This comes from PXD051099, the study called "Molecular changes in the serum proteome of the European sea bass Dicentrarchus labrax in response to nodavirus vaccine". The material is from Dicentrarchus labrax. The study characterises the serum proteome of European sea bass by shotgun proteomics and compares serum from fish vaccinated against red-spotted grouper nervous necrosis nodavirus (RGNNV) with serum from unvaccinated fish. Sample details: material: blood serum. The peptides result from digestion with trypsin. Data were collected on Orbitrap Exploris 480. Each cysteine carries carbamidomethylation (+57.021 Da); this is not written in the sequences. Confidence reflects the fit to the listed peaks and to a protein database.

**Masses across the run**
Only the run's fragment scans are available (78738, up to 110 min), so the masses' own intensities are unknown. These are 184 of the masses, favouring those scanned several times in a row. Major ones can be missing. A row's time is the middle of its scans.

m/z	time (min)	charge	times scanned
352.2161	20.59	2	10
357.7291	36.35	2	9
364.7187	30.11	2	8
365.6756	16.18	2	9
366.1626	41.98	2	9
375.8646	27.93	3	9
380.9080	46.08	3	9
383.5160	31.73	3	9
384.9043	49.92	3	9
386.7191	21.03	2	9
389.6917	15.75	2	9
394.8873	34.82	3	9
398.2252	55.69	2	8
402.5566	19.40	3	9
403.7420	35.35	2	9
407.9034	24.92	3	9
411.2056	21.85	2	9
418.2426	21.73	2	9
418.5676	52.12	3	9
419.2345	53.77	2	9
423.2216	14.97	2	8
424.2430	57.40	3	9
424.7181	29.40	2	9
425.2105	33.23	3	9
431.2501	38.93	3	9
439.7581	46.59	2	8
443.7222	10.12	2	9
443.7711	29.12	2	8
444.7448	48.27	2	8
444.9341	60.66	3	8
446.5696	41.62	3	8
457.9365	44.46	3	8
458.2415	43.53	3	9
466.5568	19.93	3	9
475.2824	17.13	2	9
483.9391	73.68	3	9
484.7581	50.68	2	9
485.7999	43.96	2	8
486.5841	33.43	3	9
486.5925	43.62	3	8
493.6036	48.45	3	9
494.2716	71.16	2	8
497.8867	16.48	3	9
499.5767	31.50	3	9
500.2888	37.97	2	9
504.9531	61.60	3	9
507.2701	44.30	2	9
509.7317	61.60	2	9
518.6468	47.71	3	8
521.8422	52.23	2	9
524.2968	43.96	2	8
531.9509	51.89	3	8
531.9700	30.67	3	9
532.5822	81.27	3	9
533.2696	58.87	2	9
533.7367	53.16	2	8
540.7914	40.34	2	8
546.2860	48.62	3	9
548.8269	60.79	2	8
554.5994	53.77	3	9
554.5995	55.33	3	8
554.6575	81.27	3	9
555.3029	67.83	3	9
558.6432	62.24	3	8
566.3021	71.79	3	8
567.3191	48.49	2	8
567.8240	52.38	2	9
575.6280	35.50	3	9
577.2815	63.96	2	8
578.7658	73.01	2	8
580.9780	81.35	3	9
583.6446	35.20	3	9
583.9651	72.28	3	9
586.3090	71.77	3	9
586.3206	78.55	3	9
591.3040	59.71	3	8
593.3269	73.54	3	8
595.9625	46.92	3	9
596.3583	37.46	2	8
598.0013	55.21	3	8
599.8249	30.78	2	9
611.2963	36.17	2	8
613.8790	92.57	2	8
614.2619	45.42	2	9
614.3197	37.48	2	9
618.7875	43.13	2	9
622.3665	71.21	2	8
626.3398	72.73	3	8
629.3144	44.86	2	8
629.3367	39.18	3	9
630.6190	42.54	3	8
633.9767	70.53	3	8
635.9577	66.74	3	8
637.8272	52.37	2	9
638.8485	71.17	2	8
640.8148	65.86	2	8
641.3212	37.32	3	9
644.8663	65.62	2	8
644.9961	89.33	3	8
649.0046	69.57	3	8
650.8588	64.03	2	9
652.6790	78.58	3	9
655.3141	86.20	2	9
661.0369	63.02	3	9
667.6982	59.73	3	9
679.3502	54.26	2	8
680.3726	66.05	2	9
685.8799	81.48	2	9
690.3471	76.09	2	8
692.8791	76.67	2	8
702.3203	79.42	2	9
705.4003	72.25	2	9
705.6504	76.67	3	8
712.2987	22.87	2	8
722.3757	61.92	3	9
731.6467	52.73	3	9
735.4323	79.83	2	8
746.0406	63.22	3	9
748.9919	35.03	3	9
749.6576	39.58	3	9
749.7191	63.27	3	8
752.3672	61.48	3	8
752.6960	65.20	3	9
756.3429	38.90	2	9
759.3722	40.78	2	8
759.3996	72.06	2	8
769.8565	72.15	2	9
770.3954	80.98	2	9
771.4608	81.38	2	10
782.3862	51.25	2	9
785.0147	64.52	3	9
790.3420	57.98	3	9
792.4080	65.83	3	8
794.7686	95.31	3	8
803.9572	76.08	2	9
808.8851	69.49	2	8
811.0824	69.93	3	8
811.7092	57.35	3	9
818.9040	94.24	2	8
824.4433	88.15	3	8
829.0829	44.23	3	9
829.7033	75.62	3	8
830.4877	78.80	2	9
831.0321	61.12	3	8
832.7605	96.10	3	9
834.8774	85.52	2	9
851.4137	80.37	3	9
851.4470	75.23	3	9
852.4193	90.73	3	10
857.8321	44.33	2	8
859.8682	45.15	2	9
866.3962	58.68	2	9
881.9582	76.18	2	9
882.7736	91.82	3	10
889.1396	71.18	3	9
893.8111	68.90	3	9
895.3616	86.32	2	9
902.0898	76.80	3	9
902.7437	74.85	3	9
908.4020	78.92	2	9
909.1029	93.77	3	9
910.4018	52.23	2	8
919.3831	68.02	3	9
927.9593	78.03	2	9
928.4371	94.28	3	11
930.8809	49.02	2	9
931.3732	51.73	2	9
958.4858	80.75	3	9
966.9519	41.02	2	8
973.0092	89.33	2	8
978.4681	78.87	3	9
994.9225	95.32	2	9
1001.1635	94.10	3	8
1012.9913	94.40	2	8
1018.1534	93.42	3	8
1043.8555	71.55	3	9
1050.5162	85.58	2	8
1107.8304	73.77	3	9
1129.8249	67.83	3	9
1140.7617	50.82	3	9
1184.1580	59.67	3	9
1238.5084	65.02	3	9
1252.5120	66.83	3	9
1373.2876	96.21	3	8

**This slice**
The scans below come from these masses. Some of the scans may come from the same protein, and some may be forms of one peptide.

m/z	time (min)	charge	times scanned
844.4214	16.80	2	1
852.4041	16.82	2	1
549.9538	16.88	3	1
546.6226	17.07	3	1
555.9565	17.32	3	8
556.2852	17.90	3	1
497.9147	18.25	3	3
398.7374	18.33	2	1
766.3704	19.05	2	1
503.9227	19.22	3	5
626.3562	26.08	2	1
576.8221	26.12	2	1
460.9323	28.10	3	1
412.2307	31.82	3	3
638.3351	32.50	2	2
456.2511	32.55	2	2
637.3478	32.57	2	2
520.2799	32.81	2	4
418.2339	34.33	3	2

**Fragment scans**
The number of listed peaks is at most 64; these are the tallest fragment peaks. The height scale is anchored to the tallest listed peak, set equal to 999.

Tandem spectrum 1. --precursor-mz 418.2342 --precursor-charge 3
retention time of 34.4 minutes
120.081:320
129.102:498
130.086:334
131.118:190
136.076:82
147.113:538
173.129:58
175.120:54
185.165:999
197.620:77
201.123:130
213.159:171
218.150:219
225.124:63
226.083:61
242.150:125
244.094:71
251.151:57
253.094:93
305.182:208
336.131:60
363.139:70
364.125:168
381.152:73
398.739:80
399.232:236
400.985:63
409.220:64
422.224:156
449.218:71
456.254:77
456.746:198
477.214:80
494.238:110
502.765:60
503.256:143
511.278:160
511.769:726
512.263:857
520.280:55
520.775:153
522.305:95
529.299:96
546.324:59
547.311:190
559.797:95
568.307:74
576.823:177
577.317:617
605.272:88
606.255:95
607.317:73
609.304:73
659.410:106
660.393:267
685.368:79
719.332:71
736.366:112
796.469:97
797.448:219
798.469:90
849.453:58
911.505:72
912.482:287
Call: VLQDHLQ[Deamidated]LSAK (probable, 95%)
Protein: Alpha-2-macroglobulin (LOC127362165, A0A8P4G730)
Assigned peaks: 129.102 [y1-H2O], 130.086 [y1-NH3], 147.113 [y1], 185.165 [a2], 201.123 [y2-NH3], 213.159 [b2], 218.150 [y2], 242.150 [LQ internal], 244.094 [QD internal], 251.151 [HL internal], 253.094 [DH internal], 305.182 [y3], 381.152 [QDH internal], 399.232 [y7++], 409.220 [b7-H2O++], 456.254 [b4], 456.746 [y8++], 494.238 [LQDH internal], 511.769 [y9-H2O++], 512.263 [y9-NH3++], 520.775 [y9++], 529.299 [y5-H2O], 547.311 [y5], 568.307 [y10-H2O++], 577.317 [y10++], 660.393 [y6], 797.448 [y7], 912.482 [y8]

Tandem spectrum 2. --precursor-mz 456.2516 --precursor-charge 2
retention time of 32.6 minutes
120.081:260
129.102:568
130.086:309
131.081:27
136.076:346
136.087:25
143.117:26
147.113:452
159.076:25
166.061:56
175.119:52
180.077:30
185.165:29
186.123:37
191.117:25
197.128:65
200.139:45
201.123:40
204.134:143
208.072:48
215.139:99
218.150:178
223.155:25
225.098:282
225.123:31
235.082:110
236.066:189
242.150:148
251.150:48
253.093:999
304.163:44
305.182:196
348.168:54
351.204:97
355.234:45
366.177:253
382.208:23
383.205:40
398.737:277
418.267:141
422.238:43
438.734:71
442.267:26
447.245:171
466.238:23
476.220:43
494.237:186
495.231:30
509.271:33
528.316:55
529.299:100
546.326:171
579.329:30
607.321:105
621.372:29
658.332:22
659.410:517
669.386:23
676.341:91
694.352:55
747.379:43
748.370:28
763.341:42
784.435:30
Against scan 1, the neutral mass is about 341.19 Da lighter. Recurring here: that scan's y1, y2 and y3.
Call: DHLQLSAK (confident, 99%)
Protein: Alpha-2-macroglobulin (LOC127362165, A0A8P4G730)
Assigned peaks: 129.102 [y1-H2O], 130.086 [y1-NH3], 131.081 [SA-CO internal], 147.113 [y1], 159.076 [SA internal], 200.139 [y2-H2O], 201.123 [y2-NH3], 218.150 [y2], 223.155 [HL-CO internal], 225.098 [a2], 235.082 [b2-H2O], 242.150 [LQ internal], 251.150 [HL internal], 253.093 [b2], 304.163 [b5++], 305.182 [y3], 348.168 [b3-H2O], 355.234 [LQL internal], 366.177 [b3], 398.737 [y7++], 418.267 [y4], 442.267 [LQLS internal], 447.245 [precursor-H2O++], 466.238 [a4], 494.237 [b4], 528.316 [y5-H2O], 529.299 [y5-NH3], 546.326 [y5], 579.329 [a5], 607.321 [b5], 659.410 [y6], 676.341 [b6-H2O], 694.352 [b6], 747.379 [b7-H2O], 748.370 [b7-NH3]

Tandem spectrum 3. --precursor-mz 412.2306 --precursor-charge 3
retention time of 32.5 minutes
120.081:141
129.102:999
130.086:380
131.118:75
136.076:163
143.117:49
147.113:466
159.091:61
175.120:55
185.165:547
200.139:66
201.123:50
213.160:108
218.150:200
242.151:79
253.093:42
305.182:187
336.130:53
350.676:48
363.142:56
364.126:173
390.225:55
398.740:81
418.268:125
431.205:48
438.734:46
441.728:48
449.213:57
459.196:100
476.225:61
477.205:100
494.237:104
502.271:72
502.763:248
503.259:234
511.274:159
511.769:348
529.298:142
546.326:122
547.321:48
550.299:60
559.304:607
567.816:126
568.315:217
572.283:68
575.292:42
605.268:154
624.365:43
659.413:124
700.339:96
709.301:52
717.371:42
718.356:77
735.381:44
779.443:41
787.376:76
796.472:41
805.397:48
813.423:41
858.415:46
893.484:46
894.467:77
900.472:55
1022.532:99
Call: unidentified

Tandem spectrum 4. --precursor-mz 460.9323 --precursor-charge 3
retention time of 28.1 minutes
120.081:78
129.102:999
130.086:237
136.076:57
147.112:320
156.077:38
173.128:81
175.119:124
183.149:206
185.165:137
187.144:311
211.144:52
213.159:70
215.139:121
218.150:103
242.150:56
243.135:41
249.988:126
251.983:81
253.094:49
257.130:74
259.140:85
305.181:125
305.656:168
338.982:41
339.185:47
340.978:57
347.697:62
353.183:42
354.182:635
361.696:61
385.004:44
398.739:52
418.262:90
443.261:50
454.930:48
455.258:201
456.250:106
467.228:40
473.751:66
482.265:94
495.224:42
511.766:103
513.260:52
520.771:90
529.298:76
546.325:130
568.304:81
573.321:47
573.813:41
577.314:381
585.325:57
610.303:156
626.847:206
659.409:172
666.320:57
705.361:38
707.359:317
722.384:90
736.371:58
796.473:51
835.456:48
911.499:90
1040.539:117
Against scan 1, this peptide measures about 128.09 Da heavier. The peaks in common include that scan's y1, y2, y3, y9++ and y10++.
Call: KVLQ[Deamidated]DHLQLSAK (confident, 99%)
Protein: Alpha-2-macroglobulin (LOC127362165, A0A8P4G730)
Assigned peaks: 129.102 [y1-H2O], 130.086 [y1-NH3], 147.112 [y1], 185.165 [VL-CO internal], 211.144 [b2-NH3], 213.159 [VL internal], 215.139 [LQ[Deamidated]-CO internal], 218.150 [y2], 242.150 [LQ internal], 243.135 [LQ[Deamidated] internal], 253.094 [DH internal], 305.181 [y3], 353.183 [b6-NH3++], 361.696 [b6++], 398.739 [y7++], 418.262 [y4], 454.930 [precursor-H2O+++], 455.258 [precursor-NH3+++], 456.250 [y8++], 473.751 [b8-NH3++], 482.265 [b8++], 511.766 [y9-H2O++], 520.771 [y9++], 529.298 [y5-NH3], 546.325 [y5], 568.304 [b5-NH3], 573.321 [b10-H2O++], 573.813 [b10-NH3++], 577.314 [y10++], 585.325 [b5], 626.847 [y11++], 659.409 [y6], 705.361 [b6-NH3], 722.384 [b6], 796.473 [y7], 911.499 [y8], 1040.539 [y9]

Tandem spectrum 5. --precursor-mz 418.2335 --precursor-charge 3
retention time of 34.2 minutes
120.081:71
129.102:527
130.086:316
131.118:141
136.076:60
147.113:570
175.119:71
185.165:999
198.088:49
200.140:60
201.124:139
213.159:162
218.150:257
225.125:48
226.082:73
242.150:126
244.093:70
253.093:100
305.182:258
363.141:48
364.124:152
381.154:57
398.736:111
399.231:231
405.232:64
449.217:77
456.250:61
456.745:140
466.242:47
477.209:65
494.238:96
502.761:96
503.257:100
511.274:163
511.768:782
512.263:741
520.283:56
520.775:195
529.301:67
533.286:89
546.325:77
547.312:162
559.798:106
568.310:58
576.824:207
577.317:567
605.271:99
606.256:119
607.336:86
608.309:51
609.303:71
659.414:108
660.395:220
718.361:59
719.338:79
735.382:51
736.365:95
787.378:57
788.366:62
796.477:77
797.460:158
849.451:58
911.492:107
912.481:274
Same precursor as scan 1 and at about the same time. Recurring here: scan 1's y5, y6, y7, y7++, y8, y8++, y9++ and y10++.
Call: VLQDHLQ[Deamidated]LSAK (probable, 95%)
Protein: Alpha-2-macroglobulin (LOC127362165, A0A8P4G730)
Assigned peaks: 129.102 [y1-H2O], 130.086 [y1-NH3], 147.113 [y1], 185.165 [a2], 200.140 [y2-H2O], 201.124 [y2-NH3], 213.159 [b2], 218.150 [y2], 242.150 [LQ internal], 244.093 [QD internal], 253.093 [DH internal], 305.182 [y3], 381.154 [QDH internal], 399.231 [y7++], 456.250 [b4], 456.745 [y8++], 466.242 [b8-NH3++], 494.238 [LQDH internal], 511.768 [y9-H2O++], 512.263 [y9-NH3++], 520.775 [y9++], 529.301 [y5-H2O], 547.312 [y5], 568.310 [y10-H2O++], 577.317 [y10++], 660.395 [y6], 797.460 [y7], 912.481 [y8]

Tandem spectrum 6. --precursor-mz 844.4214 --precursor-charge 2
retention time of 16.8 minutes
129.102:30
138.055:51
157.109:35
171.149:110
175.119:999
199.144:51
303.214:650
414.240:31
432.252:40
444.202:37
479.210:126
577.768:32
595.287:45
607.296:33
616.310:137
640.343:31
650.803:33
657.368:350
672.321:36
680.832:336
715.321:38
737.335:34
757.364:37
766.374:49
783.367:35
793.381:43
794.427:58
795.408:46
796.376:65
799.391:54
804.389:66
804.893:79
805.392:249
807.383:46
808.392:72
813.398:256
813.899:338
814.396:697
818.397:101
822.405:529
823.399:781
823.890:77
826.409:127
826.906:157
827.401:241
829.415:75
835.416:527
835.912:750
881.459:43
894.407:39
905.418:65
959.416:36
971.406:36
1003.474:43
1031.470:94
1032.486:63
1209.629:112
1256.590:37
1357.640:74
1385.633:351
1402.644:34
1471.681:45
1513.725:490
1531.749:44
Call: VVEEGTGISHPQEKR plus a sodium ion in place of a proton (+21.982 Da), site not determined (probable, 90%)
Protein: Alpha-2-macroglobulin (LOC127362165, A0A8P4G730)
Assigned peaks: 157.109 [y1-H2O], 171.149 [a2], 175.119 [y1], 199.144 [b2], 303.214 [y2], 414.240 [y3-H2O], 432.252 [y3], 479.210 [b4], 640.343 [y5-NH3], 657.368 [y5], 757.364 [b14++], 794.427 [y6], 807.383 [b8], 835.416 [precursor-H2O++], 835.912 [precursor-NH3++], 881.459 [y7], 894.407 [b9], 1003.474 [a10], 1031.470 [b10], 1209.629 [y11], 1256.590 [b12], 1357.640 [a13], 1385.633 [b13], 1471.681 [y13-H2O], 1513.725 [b14]

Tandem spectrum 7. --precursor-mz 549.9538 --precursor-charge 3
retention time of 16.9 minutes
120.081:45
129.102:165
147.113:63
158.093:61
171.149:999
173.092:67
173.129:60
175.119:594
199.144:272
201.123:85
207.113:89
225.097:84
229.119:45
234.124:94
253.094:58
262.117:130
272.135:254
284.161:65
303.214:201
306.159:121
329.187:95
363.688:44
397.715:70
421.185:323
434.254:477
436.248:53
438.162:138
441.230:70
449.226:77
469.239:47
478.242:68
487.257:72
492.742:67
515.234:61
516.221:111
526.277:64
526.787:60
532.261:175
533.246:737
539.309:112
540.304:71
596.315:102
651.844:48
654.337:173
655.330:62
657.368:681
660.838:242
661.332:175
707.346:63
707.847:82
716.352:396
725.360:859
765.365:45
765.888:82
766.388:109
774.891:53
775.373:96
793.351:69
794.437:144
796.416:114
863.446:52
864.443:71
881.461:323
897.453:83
Relative to scan 6, this peptide measures about 39.99 Da lighter. Recurring here: scan 6's b2, y1, y2, y5, y6 and y7.
Call: VVEEGT[Dehydrated]GISHPQEKR (probable, 85%)
Protein: Alpha-2-macroglobulin (LOC127362165, A0A8P4G730)
Assigned peaks: 158.093 [y1-NH3], 171.149 [a2], 173.129 [IS-CO internal], 175.119 [y1], 199.144 [b2], 201.123 [IS internal], 225.097 [SH internal], 229.119 [VE internal], 303.214 [y2], 329.187 [y5++], 397.715 [y6++], 441.230 [y7++], 596.315 [y11++], 657.368 [y5], 660.838 [y12++], 716.352 [y13-H2O++], 725.360 [y13++], 765.888 [y14-H2O++], 766.388 [y14-NH3++], 774.891 [y14++], 794.437 [y6], 863.446 [y7-H2O], 864.443 [y7-NH3], 881.461 [y7]

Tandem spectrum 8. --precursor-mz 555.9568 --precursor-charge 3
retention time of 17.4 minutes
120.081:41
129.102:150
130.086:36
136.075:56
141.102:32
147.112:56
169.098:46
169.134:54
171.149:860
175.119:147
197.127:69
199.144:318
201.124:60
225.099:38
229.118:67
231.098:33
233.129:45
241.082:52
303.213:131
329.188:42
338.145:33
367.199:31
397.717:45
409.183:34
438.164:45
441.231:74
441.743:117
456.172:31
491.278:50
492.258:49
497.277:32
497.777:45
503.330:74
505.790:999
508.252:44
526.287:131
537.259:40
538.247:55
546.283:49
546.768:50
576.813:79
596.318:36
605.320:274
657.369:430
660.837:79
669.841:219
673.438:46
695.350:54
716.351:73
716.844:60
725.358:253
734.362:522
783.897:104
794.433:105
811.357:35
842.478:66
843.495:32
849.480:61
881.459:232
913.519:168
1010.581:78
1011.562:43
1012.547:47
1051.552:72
Compared with scan 7, this peptide measures about 18.01 Da heavier. The peaks in common include that scan's y1, y2, y5, y5++, y6, y6++, y7 and y7++. Moved by the same mass, divided by the ion's charge: that scan's y11++ to 605.320, y12++ to 669.841, y13++ to 734.362, y14++ to 783.897.
Call: VVEEGTGISHPQEKR (confident, 99%)
Protein: Alpha-2-macroglobulin (LOC127362165, A0A8P4G730)
Assigned peaks: 171.149 [a2], 175.119 [y1], 199.144 [b2], 201.124 [IS internal], 225.099 [SH internal], 229.118 [VE internal], 303.213 [y2], 329.188 [y5++], 397.717 [y6++], 441.231 [y7++], 497.777 [y8++], 526.287 [y9++], 576.813 [y10++], 596.318 [y11-H2O++], 605.320 [y11++], 657.369 [y5], 660.837 [y12-H2O++], 669.841 [y12++], 725.358 [y13-H2O++], 734.362 [y13++], 783.897 [y14++], 794.433 [y6], 881.459 [y7]

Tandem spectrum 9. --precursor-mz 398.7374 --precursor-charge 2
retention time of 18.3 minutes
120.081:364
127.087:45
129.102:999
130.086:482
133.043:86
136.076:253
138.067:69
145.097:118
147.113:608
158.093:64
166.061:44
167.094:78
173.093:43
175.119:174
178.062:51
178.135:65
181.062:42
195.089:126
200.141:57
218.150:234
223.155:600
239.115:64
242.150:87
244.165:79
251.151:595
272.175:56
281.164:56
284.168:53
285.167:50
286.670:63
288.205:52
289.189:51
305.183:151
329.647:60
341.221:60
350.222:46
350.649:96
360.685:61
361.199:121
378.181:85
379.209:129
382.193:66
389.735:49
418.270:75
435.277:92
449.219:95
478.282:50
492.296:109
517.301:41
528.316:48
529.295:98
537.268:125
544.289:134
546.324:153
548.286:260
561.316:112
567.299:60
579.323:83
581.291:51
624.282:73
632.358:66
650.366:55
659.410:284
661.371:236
Against scan 2, this peptide measures about 115.03 Da lighter. Recurring here: scan 2's y1, y2, y3, y4, y5 and y6. Shifted by that mass: that scan's b3 to 251.151 (b2 here), b4 to 379.209 (b3 here), b5 to 492.296 (b4 here), b6 to 579.323 (b5 here).
Call: HLQLSAK (confident, 99%)
Protein: Alpha-2-macroglobulin (LOC127362165, A0A8P4G730)
Assigned peaks: 129.102 [y1-H2O], 130.086 [y1-NH3], 147.113 [y1], 200.141 [y2-H2O], 218.150 [y2], 223.155 [a2], 242.150 [LQ internal], 251.151 [b2], 281.164 [b5-H2O++], 305.183 [y3], 361.199 [b3-H2O], 379.209 [b3], 389.735 [precursor-H2O++], 418.270 [y4], 492.296 [b4], 528.316 [y5-H2O], 529.295 [y5-NH3], 546.324 [y5], 561.316 [b5-H2O], 579.323 [b5], 632.358 [b6-H2O], 650.366 [b6], 659.410 [y6]

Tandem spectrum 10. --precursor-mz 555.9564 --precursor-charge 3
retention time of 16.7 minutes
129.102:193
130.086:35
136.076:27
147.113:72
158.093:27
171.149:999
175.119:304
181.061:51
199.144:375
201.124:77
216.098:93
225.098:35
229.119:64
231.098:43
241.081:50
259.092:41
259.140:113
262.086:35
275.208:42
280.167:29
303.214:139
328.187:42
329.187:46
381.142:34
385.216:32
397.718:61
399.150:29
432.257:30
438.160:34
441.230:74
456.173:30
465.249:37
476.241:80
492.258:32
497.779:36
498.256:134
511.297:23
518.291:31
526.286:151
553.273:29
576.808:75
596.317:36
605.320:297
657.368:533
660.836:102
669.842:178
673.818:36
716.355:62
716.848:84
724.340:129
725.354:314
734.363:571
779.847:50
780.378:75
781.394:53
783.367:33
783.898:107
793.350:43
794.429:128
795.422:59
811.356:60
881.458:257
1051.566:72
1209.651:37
Same precursor as scan 8. Recurring here: that scan's y7++, y8++, y9++, y10++, y11++, y12++, y13++ and y14++.
Call: VVEEGTGISHPQEKR (confident, 99%)
Protein: Alpha-2-macroglobulin (LOC127362165, A0A8P4G730)
Assigned peaks: 158.093 [y1-NH3], 171.149 [a2], 175.119 [y1], 199.144 [b2], 201.124 [IS internal], 216.098 [GTG internal], 225.098 [SH internal], 229.119 [VE internal], 231.098 [EE-CO internal], 241.081 [EE-H2O internal], 259.092 [EE internal], 303.214 [y2], 328.187 [b3], 329.187 [y5++], 397.718 [y6++], 432.257 [y3], 441.230 [y7++], 497.779 [y8++], 526.286 [y9++], 576.808 [y10++], 596.317 [y11-H2O++], 605.320 [y11++], 657.368 [y5], 660.836 [y12-H2O++], 669.842 [y12++], 673.818 [b13-NH3++], 725.354 [y13-H2O++], 734.363 [y13++], 783.898 [y14++], 794.429 [y6], 881.458 [y7], 1051.566 [y9]

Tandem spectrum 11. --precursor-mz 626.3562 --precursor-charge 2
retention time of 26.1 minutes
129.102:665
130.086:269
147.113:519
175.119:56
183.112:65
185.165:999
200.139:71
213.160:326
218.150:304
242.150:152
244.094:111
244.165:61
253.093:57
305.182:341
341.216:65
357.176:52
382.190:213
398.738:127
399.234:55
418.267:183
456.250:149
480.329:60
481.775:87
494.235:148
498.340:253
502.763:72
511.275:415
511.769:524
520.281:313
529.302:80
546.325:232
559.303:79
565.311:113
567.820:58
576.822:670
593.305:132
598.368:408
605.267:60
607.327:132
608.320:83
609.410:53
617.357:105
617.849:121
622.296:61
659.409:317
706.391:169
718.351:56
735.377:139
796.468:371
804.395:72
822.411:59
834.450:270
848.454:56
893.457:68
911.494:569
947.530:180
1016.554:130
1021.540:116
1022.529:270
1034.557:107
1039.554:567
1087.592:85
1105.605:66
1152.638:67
Relative to scan 5, the neutral mass is about 0.98 Da lighter. Recurring here: that scan's b2, b4, y1, y2 and y3. Shifted by that mass, divided by the ion's charge: that scan's y5 to 546.325, y6 to 659.409, y7 to 796.468, y7++ to 398.738, y8 to 911.494.
Call: VLQDHLQLSAK (confident, 99%)
Protein: Alpha-2-macroglobulin (LOC127362165, A0A8P4G730)
Assigned peaks: 129.102 [y1-H2O], 130.086 [y1-NH3], 147.113 [y1], 185.165 [a2], 200.139 [y2-H2O], 213.160 [b2], 218.150 [y2], 242.150 [LQ internal], 244.094 [QD internal], 253.093 [DH internal], 305.182 [y3], 341.216 [b3], 357.176 [LQD internal], 398.738 [y7++], 418.267 [y4], 456.250 [b4], 494.235 [LQDH internal], 511.275 [y9-H2O++], 511.769 [y9-NH3++], 520.281 [y9++], 529.302 [y5-NH3], 546.325 [y5], 565.311 [a5], 567.820 [y10-H2O++], 576.822 [y10++], 593.305 [b5], 617.357 [precursor-H2O++], 617.849 [precursor-NH3++], 659.409 [y6], 706.391 [b6], 796.468 [y7], 834.450 [b7], 911.494 [y8], 947.530 [b8], 1016.554 [b9-H2O], 1021.540 [y9-H2O], 1022.529 [y9-NH3], 1034.557 [b9], 1039.554 [y9], 1087.592 [b10-H2O], 1105.605 [b10], 1152.638 [y10]

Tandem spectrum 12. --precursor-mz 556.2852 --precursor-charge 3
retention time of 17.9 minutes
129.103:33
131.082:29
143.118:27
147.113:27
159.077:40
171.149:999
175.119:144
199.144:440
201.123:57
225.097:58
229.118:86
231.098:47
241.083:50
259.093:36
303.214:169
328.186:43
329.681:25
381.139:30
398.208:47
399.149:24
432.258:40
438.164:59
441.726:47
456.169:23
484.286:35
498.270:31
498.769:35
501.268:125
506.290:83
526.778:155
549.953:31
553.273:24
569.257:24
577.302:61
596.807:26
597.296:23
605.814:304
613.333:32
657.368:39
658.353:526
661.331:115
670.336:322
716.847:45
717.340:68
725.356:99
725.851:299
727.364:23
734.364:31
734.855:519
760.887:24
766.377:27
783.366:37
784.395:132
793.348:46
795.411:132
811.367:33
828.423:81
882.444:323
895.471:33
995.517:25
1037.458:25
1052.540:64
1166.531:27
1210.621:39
Against scan 8, this peptide measures about 0.99 Da heavier. Recurring here: scan 8's b2, y1 and y2. Shifted by that mass, divided by the ion's charge: scan 8's y5 to 658.353, y5++ to 329.681, y6 to 795.411, y6++ to 398.208, y7 to 882.444.
Call: VVEEGTGISHPQ[Deamidated]EKR (confident, 98%)
Protein: Alpha-2-macroglobulin (LOC127362165, A0A8P4G730)
Assigned peaks: 131.082 [GT-CO internal], 159.077 [GT internal], 171.149 [a2], 175.119 [y1], 199.144 [b2], 201.123 [IS internal], 225.097 [SH internal], 229.118 [VE internal], 231.098 [EE-CO internal], 241.083 [EE-H2O internal], 259.093 [EE internal], 303.214 [y2], 328.186 [b3], 329.681 [y5++], 398.208 [y6++], 432.258 [y3], 441.726 [y7++], 498.270 [y8++], 498.769 [y8++ isotope], 526.778 [y9++], 577.302 [y10++], 596.807 [y11-H2O++], 605.814 [y11++], 658.353 [y5], 661.331 [y12-H2O++], 670.336 [y12++], 725.851 [y13-H2O++], 734.855 [y13++], 784.395 [y14++], 795.411 [y6], 882.444 [y7], 1052.540 [y9], 1210.621 [y11]

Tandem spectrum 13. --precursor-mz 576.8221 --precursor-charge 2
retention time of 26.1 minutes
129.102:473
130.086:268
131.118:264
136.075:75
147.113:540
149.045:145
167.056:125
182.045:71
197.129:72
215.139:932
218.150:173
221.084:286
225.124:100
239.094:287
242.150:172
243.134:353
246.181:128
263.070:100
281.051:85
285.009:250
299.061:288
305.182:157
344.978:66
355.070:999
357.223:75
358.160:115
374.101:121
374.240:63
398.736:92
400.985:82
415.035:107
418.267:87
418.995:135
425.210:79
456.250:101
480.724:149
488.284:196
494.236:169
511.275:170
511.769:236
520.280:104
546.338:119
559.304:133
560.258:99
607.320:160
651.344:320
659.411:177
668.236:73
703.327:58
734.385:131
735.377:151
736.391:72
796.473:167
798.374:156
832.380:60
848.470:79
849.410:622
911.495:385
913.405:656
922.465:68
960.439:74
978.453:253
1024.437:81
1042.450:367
Against scan 11, this peptide measures about 99.07 Da lighter. The peaks in common include scan 11's y2, y3, y4, y6, y7, y7++, y8 and y9++. Shifted by that mass: that scan's b3 to 242.150 (b2 here), b5 to 494.236 (b4 here), b6 to 607.320 (b5 here), b7 to 735.377 (b6 here), b8 to 848.470 (b7 here).
Call: LQDHLQLSAK (confident, 99%)
Protein: Alpha-2-macroglobulin (LOC127362165, A0A8P4G730)
Assigned peaks: 129.102 [y1-H2O], 130.086 [y1-NH3], 147.113 [y1], 218.150 [y2], 225.124 [b2-NH3], 242.150 [b2], 305.182 [y3], 398.736 [y7++], 418.267 [y4], 456.250 [y8++], 494.236 [b4], 511.275 [y9-H2O++], 511.769 [y9-NH3++], 520.280 [y9++], 607.320 [b5], 659.411 [y6], 735.377 [b6], 796.473 [y7], 848.470 [b7], 911.495 [y8]

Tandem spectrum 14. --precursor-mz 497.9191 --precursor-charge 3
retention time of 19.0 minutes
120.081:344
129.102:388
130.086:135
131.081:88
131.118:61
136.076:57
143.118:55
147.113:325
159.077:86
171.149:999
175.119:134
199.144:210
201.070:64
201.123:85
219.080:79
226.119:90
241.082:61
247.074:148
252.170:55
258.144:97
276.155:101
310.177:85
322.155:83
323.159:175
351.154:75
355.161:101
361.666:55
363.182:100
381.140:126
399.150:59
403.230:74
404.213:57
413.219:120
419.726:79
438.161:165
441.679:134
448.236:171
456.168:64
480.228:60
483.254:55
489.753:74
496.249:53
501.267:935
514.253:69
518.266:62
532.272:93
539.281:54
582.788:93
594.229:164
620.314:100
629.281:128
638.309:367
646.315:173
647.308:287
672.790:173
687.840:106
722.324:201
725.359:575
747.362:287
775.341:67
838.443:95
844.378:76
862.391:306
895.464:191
Relative to scan 7, this peptide measures about 156.10 Da lighter. Shared peaks include scan 7's b2. Moved by the same mass, divided by the ion's charge: scan 7's y2 to 147.113 (y1 here), y5 to 501.267 (y4 here), y7 to 725.359 (y6 here), y7++ to 363.182 (y6++ here), y11++ to 518.266 (y10++ here).
Call: VVEEGT[Dehydrated]GISHPQEK (probable, 90%)
Protein: Alpha-2-macroglobulin (LOC127362165, A0A8P4G730)
Assigned peaks: 129.102 [y1-H2O], 130.086 [y1-NH3], 147.113 [y1], 171.149 [a2], 199.144 [b2], 201.123 [IS internal], 226.119 [PQ internal], 258.144 [y2-H2O], 276.155 [y2], 310.177 [b3-H2O], 355.161 [PQE internal], 363.182 [y6++], 399.150 [EEGT[Dehydrated] internal], 404.213 [y3], 419.726 [y7++], 448.236 [y8++], 483.254 [y4-H2O], 489.753 [y9++], 496.249 [b10++], 501.267 [y4], 514.253 [b5], 518.266 [y10++], 582.788 [y11++], 620.314 [y5-H2O], 638.309 [y12-H2O++], 647.308 [y12++], 687.840 [y13-H2O++], 725.359 [y6], 838.443 [y7], 895.464 [y8]

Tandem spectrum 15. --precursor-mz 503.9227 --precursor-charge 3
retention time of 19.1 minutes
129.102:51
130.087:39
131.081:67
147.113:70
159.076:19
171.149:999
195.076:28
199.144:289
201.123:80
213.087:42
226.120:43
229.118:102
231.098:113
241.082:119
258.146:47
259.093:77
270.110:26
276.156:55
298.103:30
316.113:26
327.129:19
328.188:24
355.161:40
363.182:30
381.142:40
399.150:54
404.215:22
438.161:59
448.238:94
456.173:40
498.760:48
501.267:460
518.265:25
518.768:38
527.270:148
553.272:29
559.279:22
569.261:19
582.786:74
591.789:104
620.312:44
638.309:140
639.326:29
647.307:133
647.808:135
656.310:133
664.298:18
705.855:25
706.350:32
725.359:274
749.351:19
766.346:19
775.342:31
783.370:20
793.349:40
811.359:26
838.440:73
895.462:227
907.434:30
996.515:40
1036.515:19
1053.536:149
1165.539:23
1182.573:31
Against scan 14, the neutral mass is about 18.01 Da heavier. The peaks in common include scan 14's y2, y3, y4, y6, y6++, y7, y8 and y8++. Moved by the same mass, divided by the ion's charge: scan 14's y9++ to 498.760, y10++ to 527.270, y11++ to 591.789, y12++ to 656.310.
Call: VVEEGTGISHPQEK (confident, 99%)
Protein: Alpha-2-macroglobulin (LOC127362165, A0A8P4G730)
Assigned peaks: 129.102 [y1-H2O], 130.087 [y1-NH3], 131.081 [GT-CO internal], 147.113 [y1], 159.076 [GT internal], 171.149 [a2], 199.144 [b2], 201.123 [IS internal], 226.120 [PQ internal], 229.118 [VE internal], 231.098 [EE-CO internal], 241.082 [EE-H2O internal], 258.146 [y2-H2O], 259.093 [EE internal], 276.156 [y2], 298.103 [EEG-H2O internal], 316.113 [EEG internal], 328.188 [b3], 355.161 [PQE internal], 363.182 [y6++], 404.215 [y3], 448.238 [y8++], 498.760 [y9++], 501.267 [y4], 518.265 [y10-H2O++], 527.270 [y10++], 582.786 [y11-H2O++], 591.789 [y11++], 620.312 [y5-H2O], 647.307 [y12-H2O++], 647.808 [y12-NH3++], 656.310 [y12++], 705.855 [y13++], 706.350 [y13++ isotope], 725.359 [y6], 838.440 [y7], 895.462 [y8], 996.515 [y9], 1036.515 [y10-NH3], 1053.536 [y10], 1165.539 [y11-NH3], 1182.573 [y11]

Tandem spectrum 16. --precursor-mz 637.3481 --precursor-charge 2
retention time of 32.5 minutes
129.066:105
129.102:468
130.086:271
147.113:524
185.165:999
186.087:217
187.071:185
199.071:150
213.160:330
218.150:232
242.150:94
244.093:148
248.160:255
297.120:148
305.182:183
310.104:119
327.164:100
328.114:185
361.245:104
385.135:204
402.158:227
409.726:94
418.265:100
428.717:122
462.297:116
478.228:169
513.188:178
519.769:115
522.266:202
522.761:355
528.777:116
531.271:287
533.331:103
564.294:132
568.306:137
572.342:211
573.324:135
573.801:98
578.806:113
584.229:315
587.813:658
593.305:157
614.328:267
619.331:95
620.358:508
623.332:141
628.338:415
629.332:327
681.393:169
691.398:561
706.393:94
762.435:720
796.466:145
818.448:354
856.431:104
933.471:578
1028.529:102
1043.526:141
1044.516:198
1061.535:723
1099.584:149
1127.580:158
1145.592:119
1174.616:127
Call: not identified

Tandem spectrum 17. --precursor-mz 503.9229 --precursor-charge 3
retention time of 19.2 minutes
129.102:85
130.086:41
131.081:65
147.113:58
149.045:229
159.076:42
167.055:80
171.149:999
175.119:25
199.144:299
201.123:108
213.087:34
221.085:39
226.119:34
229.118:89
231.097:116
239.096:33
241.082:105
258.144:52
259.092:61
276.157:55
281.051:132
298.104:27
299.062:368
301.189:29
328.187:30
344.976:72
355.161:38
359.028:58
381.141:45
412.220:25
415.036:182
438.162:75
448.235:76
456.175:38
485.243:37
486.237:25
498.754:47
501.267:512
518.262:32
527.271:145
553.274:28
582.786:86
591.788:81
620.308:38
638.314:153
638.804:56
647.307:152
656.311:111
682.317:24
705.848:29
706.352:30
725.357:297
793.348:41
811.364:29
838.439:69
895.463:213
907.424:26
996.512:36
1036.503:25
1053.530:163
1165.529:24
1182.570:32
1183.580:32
Same precursor as scan 15 and at about the same time. The peaks in common include scan 15's y9, y9++, y10, y10++, y11, y11++, y12++ and y13++.
Call: VVEEGTGISHPQEK (confident, 99%)
Protein: Alpha-2-macroglobulin (LOC127362165, A0A8P4G730)
Assigned peaks: 129.102 [y1-H2O], 130.086 [y1-NH3], 131.081 [GT-CO internal], 147.113 [y1], 159.076 [GT internal], 171.149 [a2], 199.144 [b2], 201.123 [IS internal], 226.119 [PQ internal], 229.118 [VE internal], 231.097 [EE-CO internal], 241.082 [EE-H2O internal], 258.144 [y2-H2O], 259.092 [EE internal], 276.157 [y2], 328.187 [b3], 355.161 [PQE internal], 448.235 [y8++], 498.754 [y9++], 501.267 [y4], 518.262 [y10-H2O++], 527.271 [y10++], 582.786 [y11-H2O++], 591.788 [y11++], 620.308 [y5-H2O], 647.307 [y12-H2O++], 656.311 [y12++], 705.848 [y13++], 706.352 [y13++ isotope], 725.357 [y6], 838.439 [y7], 895.463 [y8], 996.512 [y9], 1036.503 [y10-NH3], 1053.530 [y10], 1182.570 [y11], 1183.580 [y11 isotope]

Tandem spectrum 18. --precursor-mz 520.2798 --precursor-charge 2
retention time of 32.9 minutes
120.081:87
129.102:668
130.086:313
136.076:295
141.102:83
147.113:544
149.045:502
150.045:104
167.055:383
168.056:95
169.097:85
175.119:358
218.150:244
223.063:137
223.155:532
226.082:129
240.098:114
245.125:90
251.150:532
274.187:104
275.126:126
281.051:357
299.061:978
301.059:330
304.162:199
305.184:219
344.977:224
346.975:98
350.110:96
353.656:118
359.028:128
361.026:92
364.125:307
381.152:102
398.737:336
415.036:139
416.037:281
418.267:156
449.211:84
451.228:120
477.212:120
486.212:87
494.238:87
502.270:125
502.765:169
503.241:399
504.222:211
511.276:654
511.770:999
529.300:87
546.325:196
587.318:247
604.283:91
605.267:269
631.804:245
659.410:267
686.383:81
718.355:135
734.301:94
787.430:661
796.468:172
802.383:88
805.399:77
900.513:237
Against scan 13, this peptide measures about 113.08 Da lighter. The peaks in common include scan 13's y1, y2, y3, y4, y6, y7 and y7++. Shifted by that mass: that scan's b4 to 381.152 (b3 here), b5 to 494.238 (b4 here).
Call: QDHLQLSAK (confident, 99%)
Protein: Alpha-2-macroglobulin (LOC127362165, A0A8P4G730)
Assigned peaks: 129.102 [y1-H2O], 130.086 [y1-NH3], 147.113 [y1], 218.150 [y2], 226.082 [b2-H2O], 305.184 [y3], 364.125 [b3-NH3], 381.152 [b3], 398.737 [y7++], 418.267 [y4], 477.212 [b4-NH3], 494.238 [b4], 511.276 [precursor-H2O++], 511.770 [precursor-NH3++], 529.300 [y5-NH3], 546.325 [y5], 604.283 [b5-H2O], 605.267 [b5-NH3], 659.410 [y6], 718.355 [b6-NH3], 796.468 [y7]

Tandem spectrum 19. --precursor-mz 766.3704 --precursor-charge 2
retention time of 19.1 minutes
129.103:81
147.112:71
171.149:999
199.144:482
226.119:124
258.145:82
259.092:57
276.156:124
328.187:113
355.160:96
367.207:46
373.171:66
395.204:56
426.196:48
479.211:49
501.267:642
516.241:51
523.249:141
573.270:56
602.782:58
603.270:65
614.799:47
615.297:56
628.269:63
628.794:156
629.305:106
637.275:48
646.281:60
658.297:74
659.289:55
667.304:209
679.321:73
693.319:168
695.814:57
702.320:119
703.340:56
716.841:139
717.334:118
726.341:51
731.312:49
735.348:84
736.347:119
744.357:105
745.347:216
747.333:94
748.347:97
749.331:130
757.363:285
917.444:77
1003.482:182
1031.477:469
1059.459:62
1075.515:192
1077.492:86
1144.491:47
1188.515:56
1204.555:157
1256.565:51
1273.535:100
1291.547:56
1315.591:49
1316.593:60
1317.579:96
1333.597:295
Call: unknown

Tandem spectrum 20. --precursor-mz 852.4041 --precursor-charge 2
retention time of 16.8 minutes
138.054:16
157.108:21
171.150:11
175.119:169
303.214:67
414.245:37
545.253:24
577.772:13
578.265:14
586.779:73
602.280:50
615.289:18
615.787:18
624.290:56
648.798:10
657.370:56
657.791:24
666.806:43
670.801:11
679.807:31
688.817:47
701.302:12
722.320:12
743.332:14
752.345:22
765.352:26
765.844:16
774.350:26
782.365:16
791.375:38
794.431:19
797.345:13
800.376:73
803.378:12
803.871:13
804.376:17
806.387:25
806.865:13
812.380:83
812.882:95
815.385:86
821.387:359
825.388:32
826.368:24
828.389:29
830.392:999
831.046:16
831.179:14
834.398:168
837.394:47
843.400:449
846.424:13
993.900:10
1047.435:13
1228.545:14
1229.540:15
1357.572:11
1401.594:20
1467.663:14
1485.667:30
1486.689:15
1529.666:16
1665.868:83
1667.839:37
Call: no confident match

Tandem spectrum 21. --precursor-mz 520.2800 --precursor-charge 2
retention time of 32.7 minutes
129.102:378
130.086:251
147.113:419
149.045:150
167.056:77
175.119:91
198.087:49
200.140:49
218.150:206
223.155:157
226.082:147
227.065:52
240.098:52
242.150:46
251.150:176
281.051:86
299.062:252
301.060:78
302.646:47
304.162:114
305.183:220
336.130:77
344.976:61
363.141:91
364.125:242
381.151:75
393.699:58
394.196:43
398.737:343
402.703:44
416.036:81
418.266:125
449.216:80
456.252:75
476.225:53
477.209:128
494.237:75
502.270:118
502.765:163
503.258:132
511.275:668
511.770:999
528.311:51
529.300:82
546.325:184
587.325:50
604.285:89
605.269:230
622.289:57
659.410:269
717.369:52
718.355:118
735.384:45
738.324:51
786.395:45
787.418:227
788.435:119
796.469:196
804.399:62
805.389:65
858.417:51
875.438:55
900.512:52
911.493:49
Same precursor as scan 18 and at about the same time. Recurring here: that scan's y1, y2, y3, y4, y5, y6, y7 and y7++.
Call: QDHLQLSAK (confident, 99%)
Protein: Alpha-2-macroglobulin (LOC127362165, A0A8P4G730)
Assigned peaks: 129.102 [y1-H2O], 130.086 [y1-NH3], 147.113 [y1], 200.140 [y2-H2O], 218.150 [y2], 223.155 [HL-CO internal], 226.082 [b2-H2O], 227.065 [b2-NH3], 242.150 [LQ internal], 251.150 [HL internal], 302.646 [b5-H2O++], 305.183 [y3], 363.141 [b3-H2O], 364.125 [b3-NH3], 381.151 [b3], 398.737 [y7++], 402.703 [b7-H2O++], 418.266 [y4], 456.252 [y8++], 476.225 [b4-H2O], 477.209 [b4-NH3], 494.237 [b4], 511.275 [precursor-H2O++], 511.770 [precursor-NH3++], 528.311 [y5-H2O], 529.300 [y5-NH3], 546.325 [y5], 604.285 [b5-H2O], 605.269 [b5-NH3], 622.289 [b5], 659.410 [y6], 717.369 [b6-H2O], 718.355 [b6-NH3], 735.384 [b6], 796.469 [y7], 804.399 [b7-H2O], 805.389 [b7-NH3], 875.438 [b8-H2O], 911.493 [y8]

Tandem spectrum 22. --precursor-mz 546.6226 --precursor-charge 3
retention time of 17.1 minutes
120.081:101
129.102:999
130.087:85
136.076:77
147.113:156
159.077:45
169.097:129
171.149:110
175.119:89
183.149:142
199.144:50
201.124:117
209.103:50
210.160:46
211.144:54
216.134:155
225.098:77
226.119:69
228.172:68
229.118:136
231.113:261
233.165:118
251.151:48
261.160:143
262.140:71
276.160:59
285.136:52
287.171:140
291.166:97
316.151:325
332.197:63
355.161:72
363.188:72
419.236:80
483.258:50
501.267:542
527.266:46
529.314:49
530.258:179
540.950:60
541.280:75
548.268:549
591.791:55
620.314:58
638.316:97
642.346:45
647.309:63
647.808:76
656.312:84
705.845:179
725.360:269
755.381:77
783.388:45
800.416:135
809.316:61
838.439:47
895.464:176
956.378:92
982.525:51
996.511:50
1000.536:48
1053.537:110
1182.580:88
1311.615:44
Against scan 17, this peptide measures about 128.10 Da heavier. The peaks in common include that scan's y8, y9, y10, y10++, y11, y11++, y12++ and y13++.
Call: KVVEEGTGISHPQEK (confident, 99%)
Protein: Alpha-2-macroglobulin (LOC127362165, A0A8P4G730)
Assigned peaks: 129.102 [y1-H2O], 130.087 [y1-NH3], 147.113 [y1], 210.160 [b2-H2O], 211.144 [b2-NH3], 228.172 [b2], 276.160 [y2], 355.161 [PQE internal], 363.188 [y6++], 483.258 [y4-H2O], 501.267 [y4], 527.266 [y10++], 540.950 [precursor-NH3+++], 541.280 [precursor-NH3+++ isotope], 591.791 [y11++], 620.314 [y5-H2O], 638.316 [y5], 642.346 [b6], 647.309 [y12-H2O++], 647.808 [y12-NH3++], 656.312 [y12++], 705.845 [y13++], 725.360 [y6], 755.381 [y14++], 783.388 [b8-NH3], 800.416 [b8], 838.439 [y7], 895.464 [y8], 982.525 [b10-H2O], 996.511 [y9], 1000.536 [b10], 1053.537 [y10], 1182.580 [y11], 1311.615 [y12]

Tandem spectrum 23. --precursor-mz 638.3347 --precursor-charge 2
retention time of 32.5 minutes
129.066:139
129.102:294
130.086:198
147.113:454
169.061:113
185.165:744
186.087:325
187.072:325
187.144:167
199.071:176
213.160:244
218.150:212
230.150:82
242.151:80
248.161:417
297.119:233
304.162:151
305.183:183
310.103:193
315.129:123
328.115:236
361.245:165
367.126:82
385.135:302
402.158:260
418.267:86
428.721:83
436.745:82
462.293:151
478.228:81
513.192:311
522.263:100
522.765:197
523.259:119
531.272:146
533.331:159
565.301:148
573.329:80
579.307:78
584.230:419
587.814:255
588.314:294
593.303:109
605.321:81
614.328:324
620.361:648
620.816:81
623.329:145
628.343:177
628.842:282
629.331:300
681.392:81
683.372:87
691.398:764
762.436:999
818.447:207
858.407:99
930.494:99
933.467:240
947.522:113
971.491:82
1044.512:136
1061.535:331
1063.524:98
Call: no peptide assigned

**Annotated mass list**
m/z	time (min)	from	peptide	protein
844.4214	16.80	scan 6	VVEEGTGISHPQEKR plus a sodium ion in place of a proton (+21.982 Da), site not determined	Alpha-2-macroglobulin (A0A8P4G730)
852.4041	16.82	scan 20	not assigned	-
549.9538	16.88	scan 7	VVEEGT[Dehydrated]GISHPQEKR	Alpha-2-macroglobulin (A0A8P4G730)
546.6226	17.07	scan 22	KVVEEGTGISHPQEK	Alpha-2-macroglobulin (A0A8P4G730)
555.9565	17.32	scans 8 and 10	VVEEGTGISHPQEKR	Alpha-2-macroglobulin (A0A8P4G730)
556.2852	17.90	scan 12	VVEEGTGISHPQ[Deamidated]EKR	Alpha-2-macroglobulin (A0A8P4G730)
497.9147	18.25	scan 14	VVEEGT[Dehydrated]GISHPQEK	Alpha-2-macroglobulin (A0A8P4G730)
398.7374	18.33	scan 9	HLQLSAK	Alpha-2-macroglobulin (A0A8P4G730)
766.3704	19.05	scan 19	not assigned	-
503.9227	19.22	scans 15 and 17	VVEEGTGISHPQEK	Alpha-2-macroglobulin (A0A8P4G730)
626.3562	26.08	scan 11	VLQDHLQLSAK	Alpha-2-macroglobulin (A0A8P4G730)
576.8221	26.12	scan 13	LQDHLQLSAK	Alpha-2-macroglobulin (A0A8P4G730)
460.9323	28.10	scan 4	KVLQ[Deamidated]DHLQLSAK	Alpha-2-macroglobulin (A0A8P4G730)
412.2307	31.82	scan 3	not assigned	-
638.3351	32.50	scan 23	not assigned	-
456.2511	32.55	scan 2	DHLQLSAK	Alpha-2-macroglobulin (A0A8P4G730)
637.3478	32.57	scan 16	not assigned	-
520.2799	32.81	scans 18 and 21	QDHLQLSAK	Alpha-2-macroglobulin (A0A8P4G730)
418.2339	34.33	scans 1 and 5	VLQDHLQ[Deamidated]LSAK	Alpha-2-macroglobulin (A0A8P4G730)

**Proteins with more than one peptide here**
- Scans 1, 2, 4, 5, 6, 7, 8, 9, 10, 11, 12, 13, 14, 15, 17, 18, 21 and 22: 9 peptides of Alpha-2-macroglobulin (LOC127362165, A0A8P4G730). These scans cover residues 322-348 of its 1460 residues.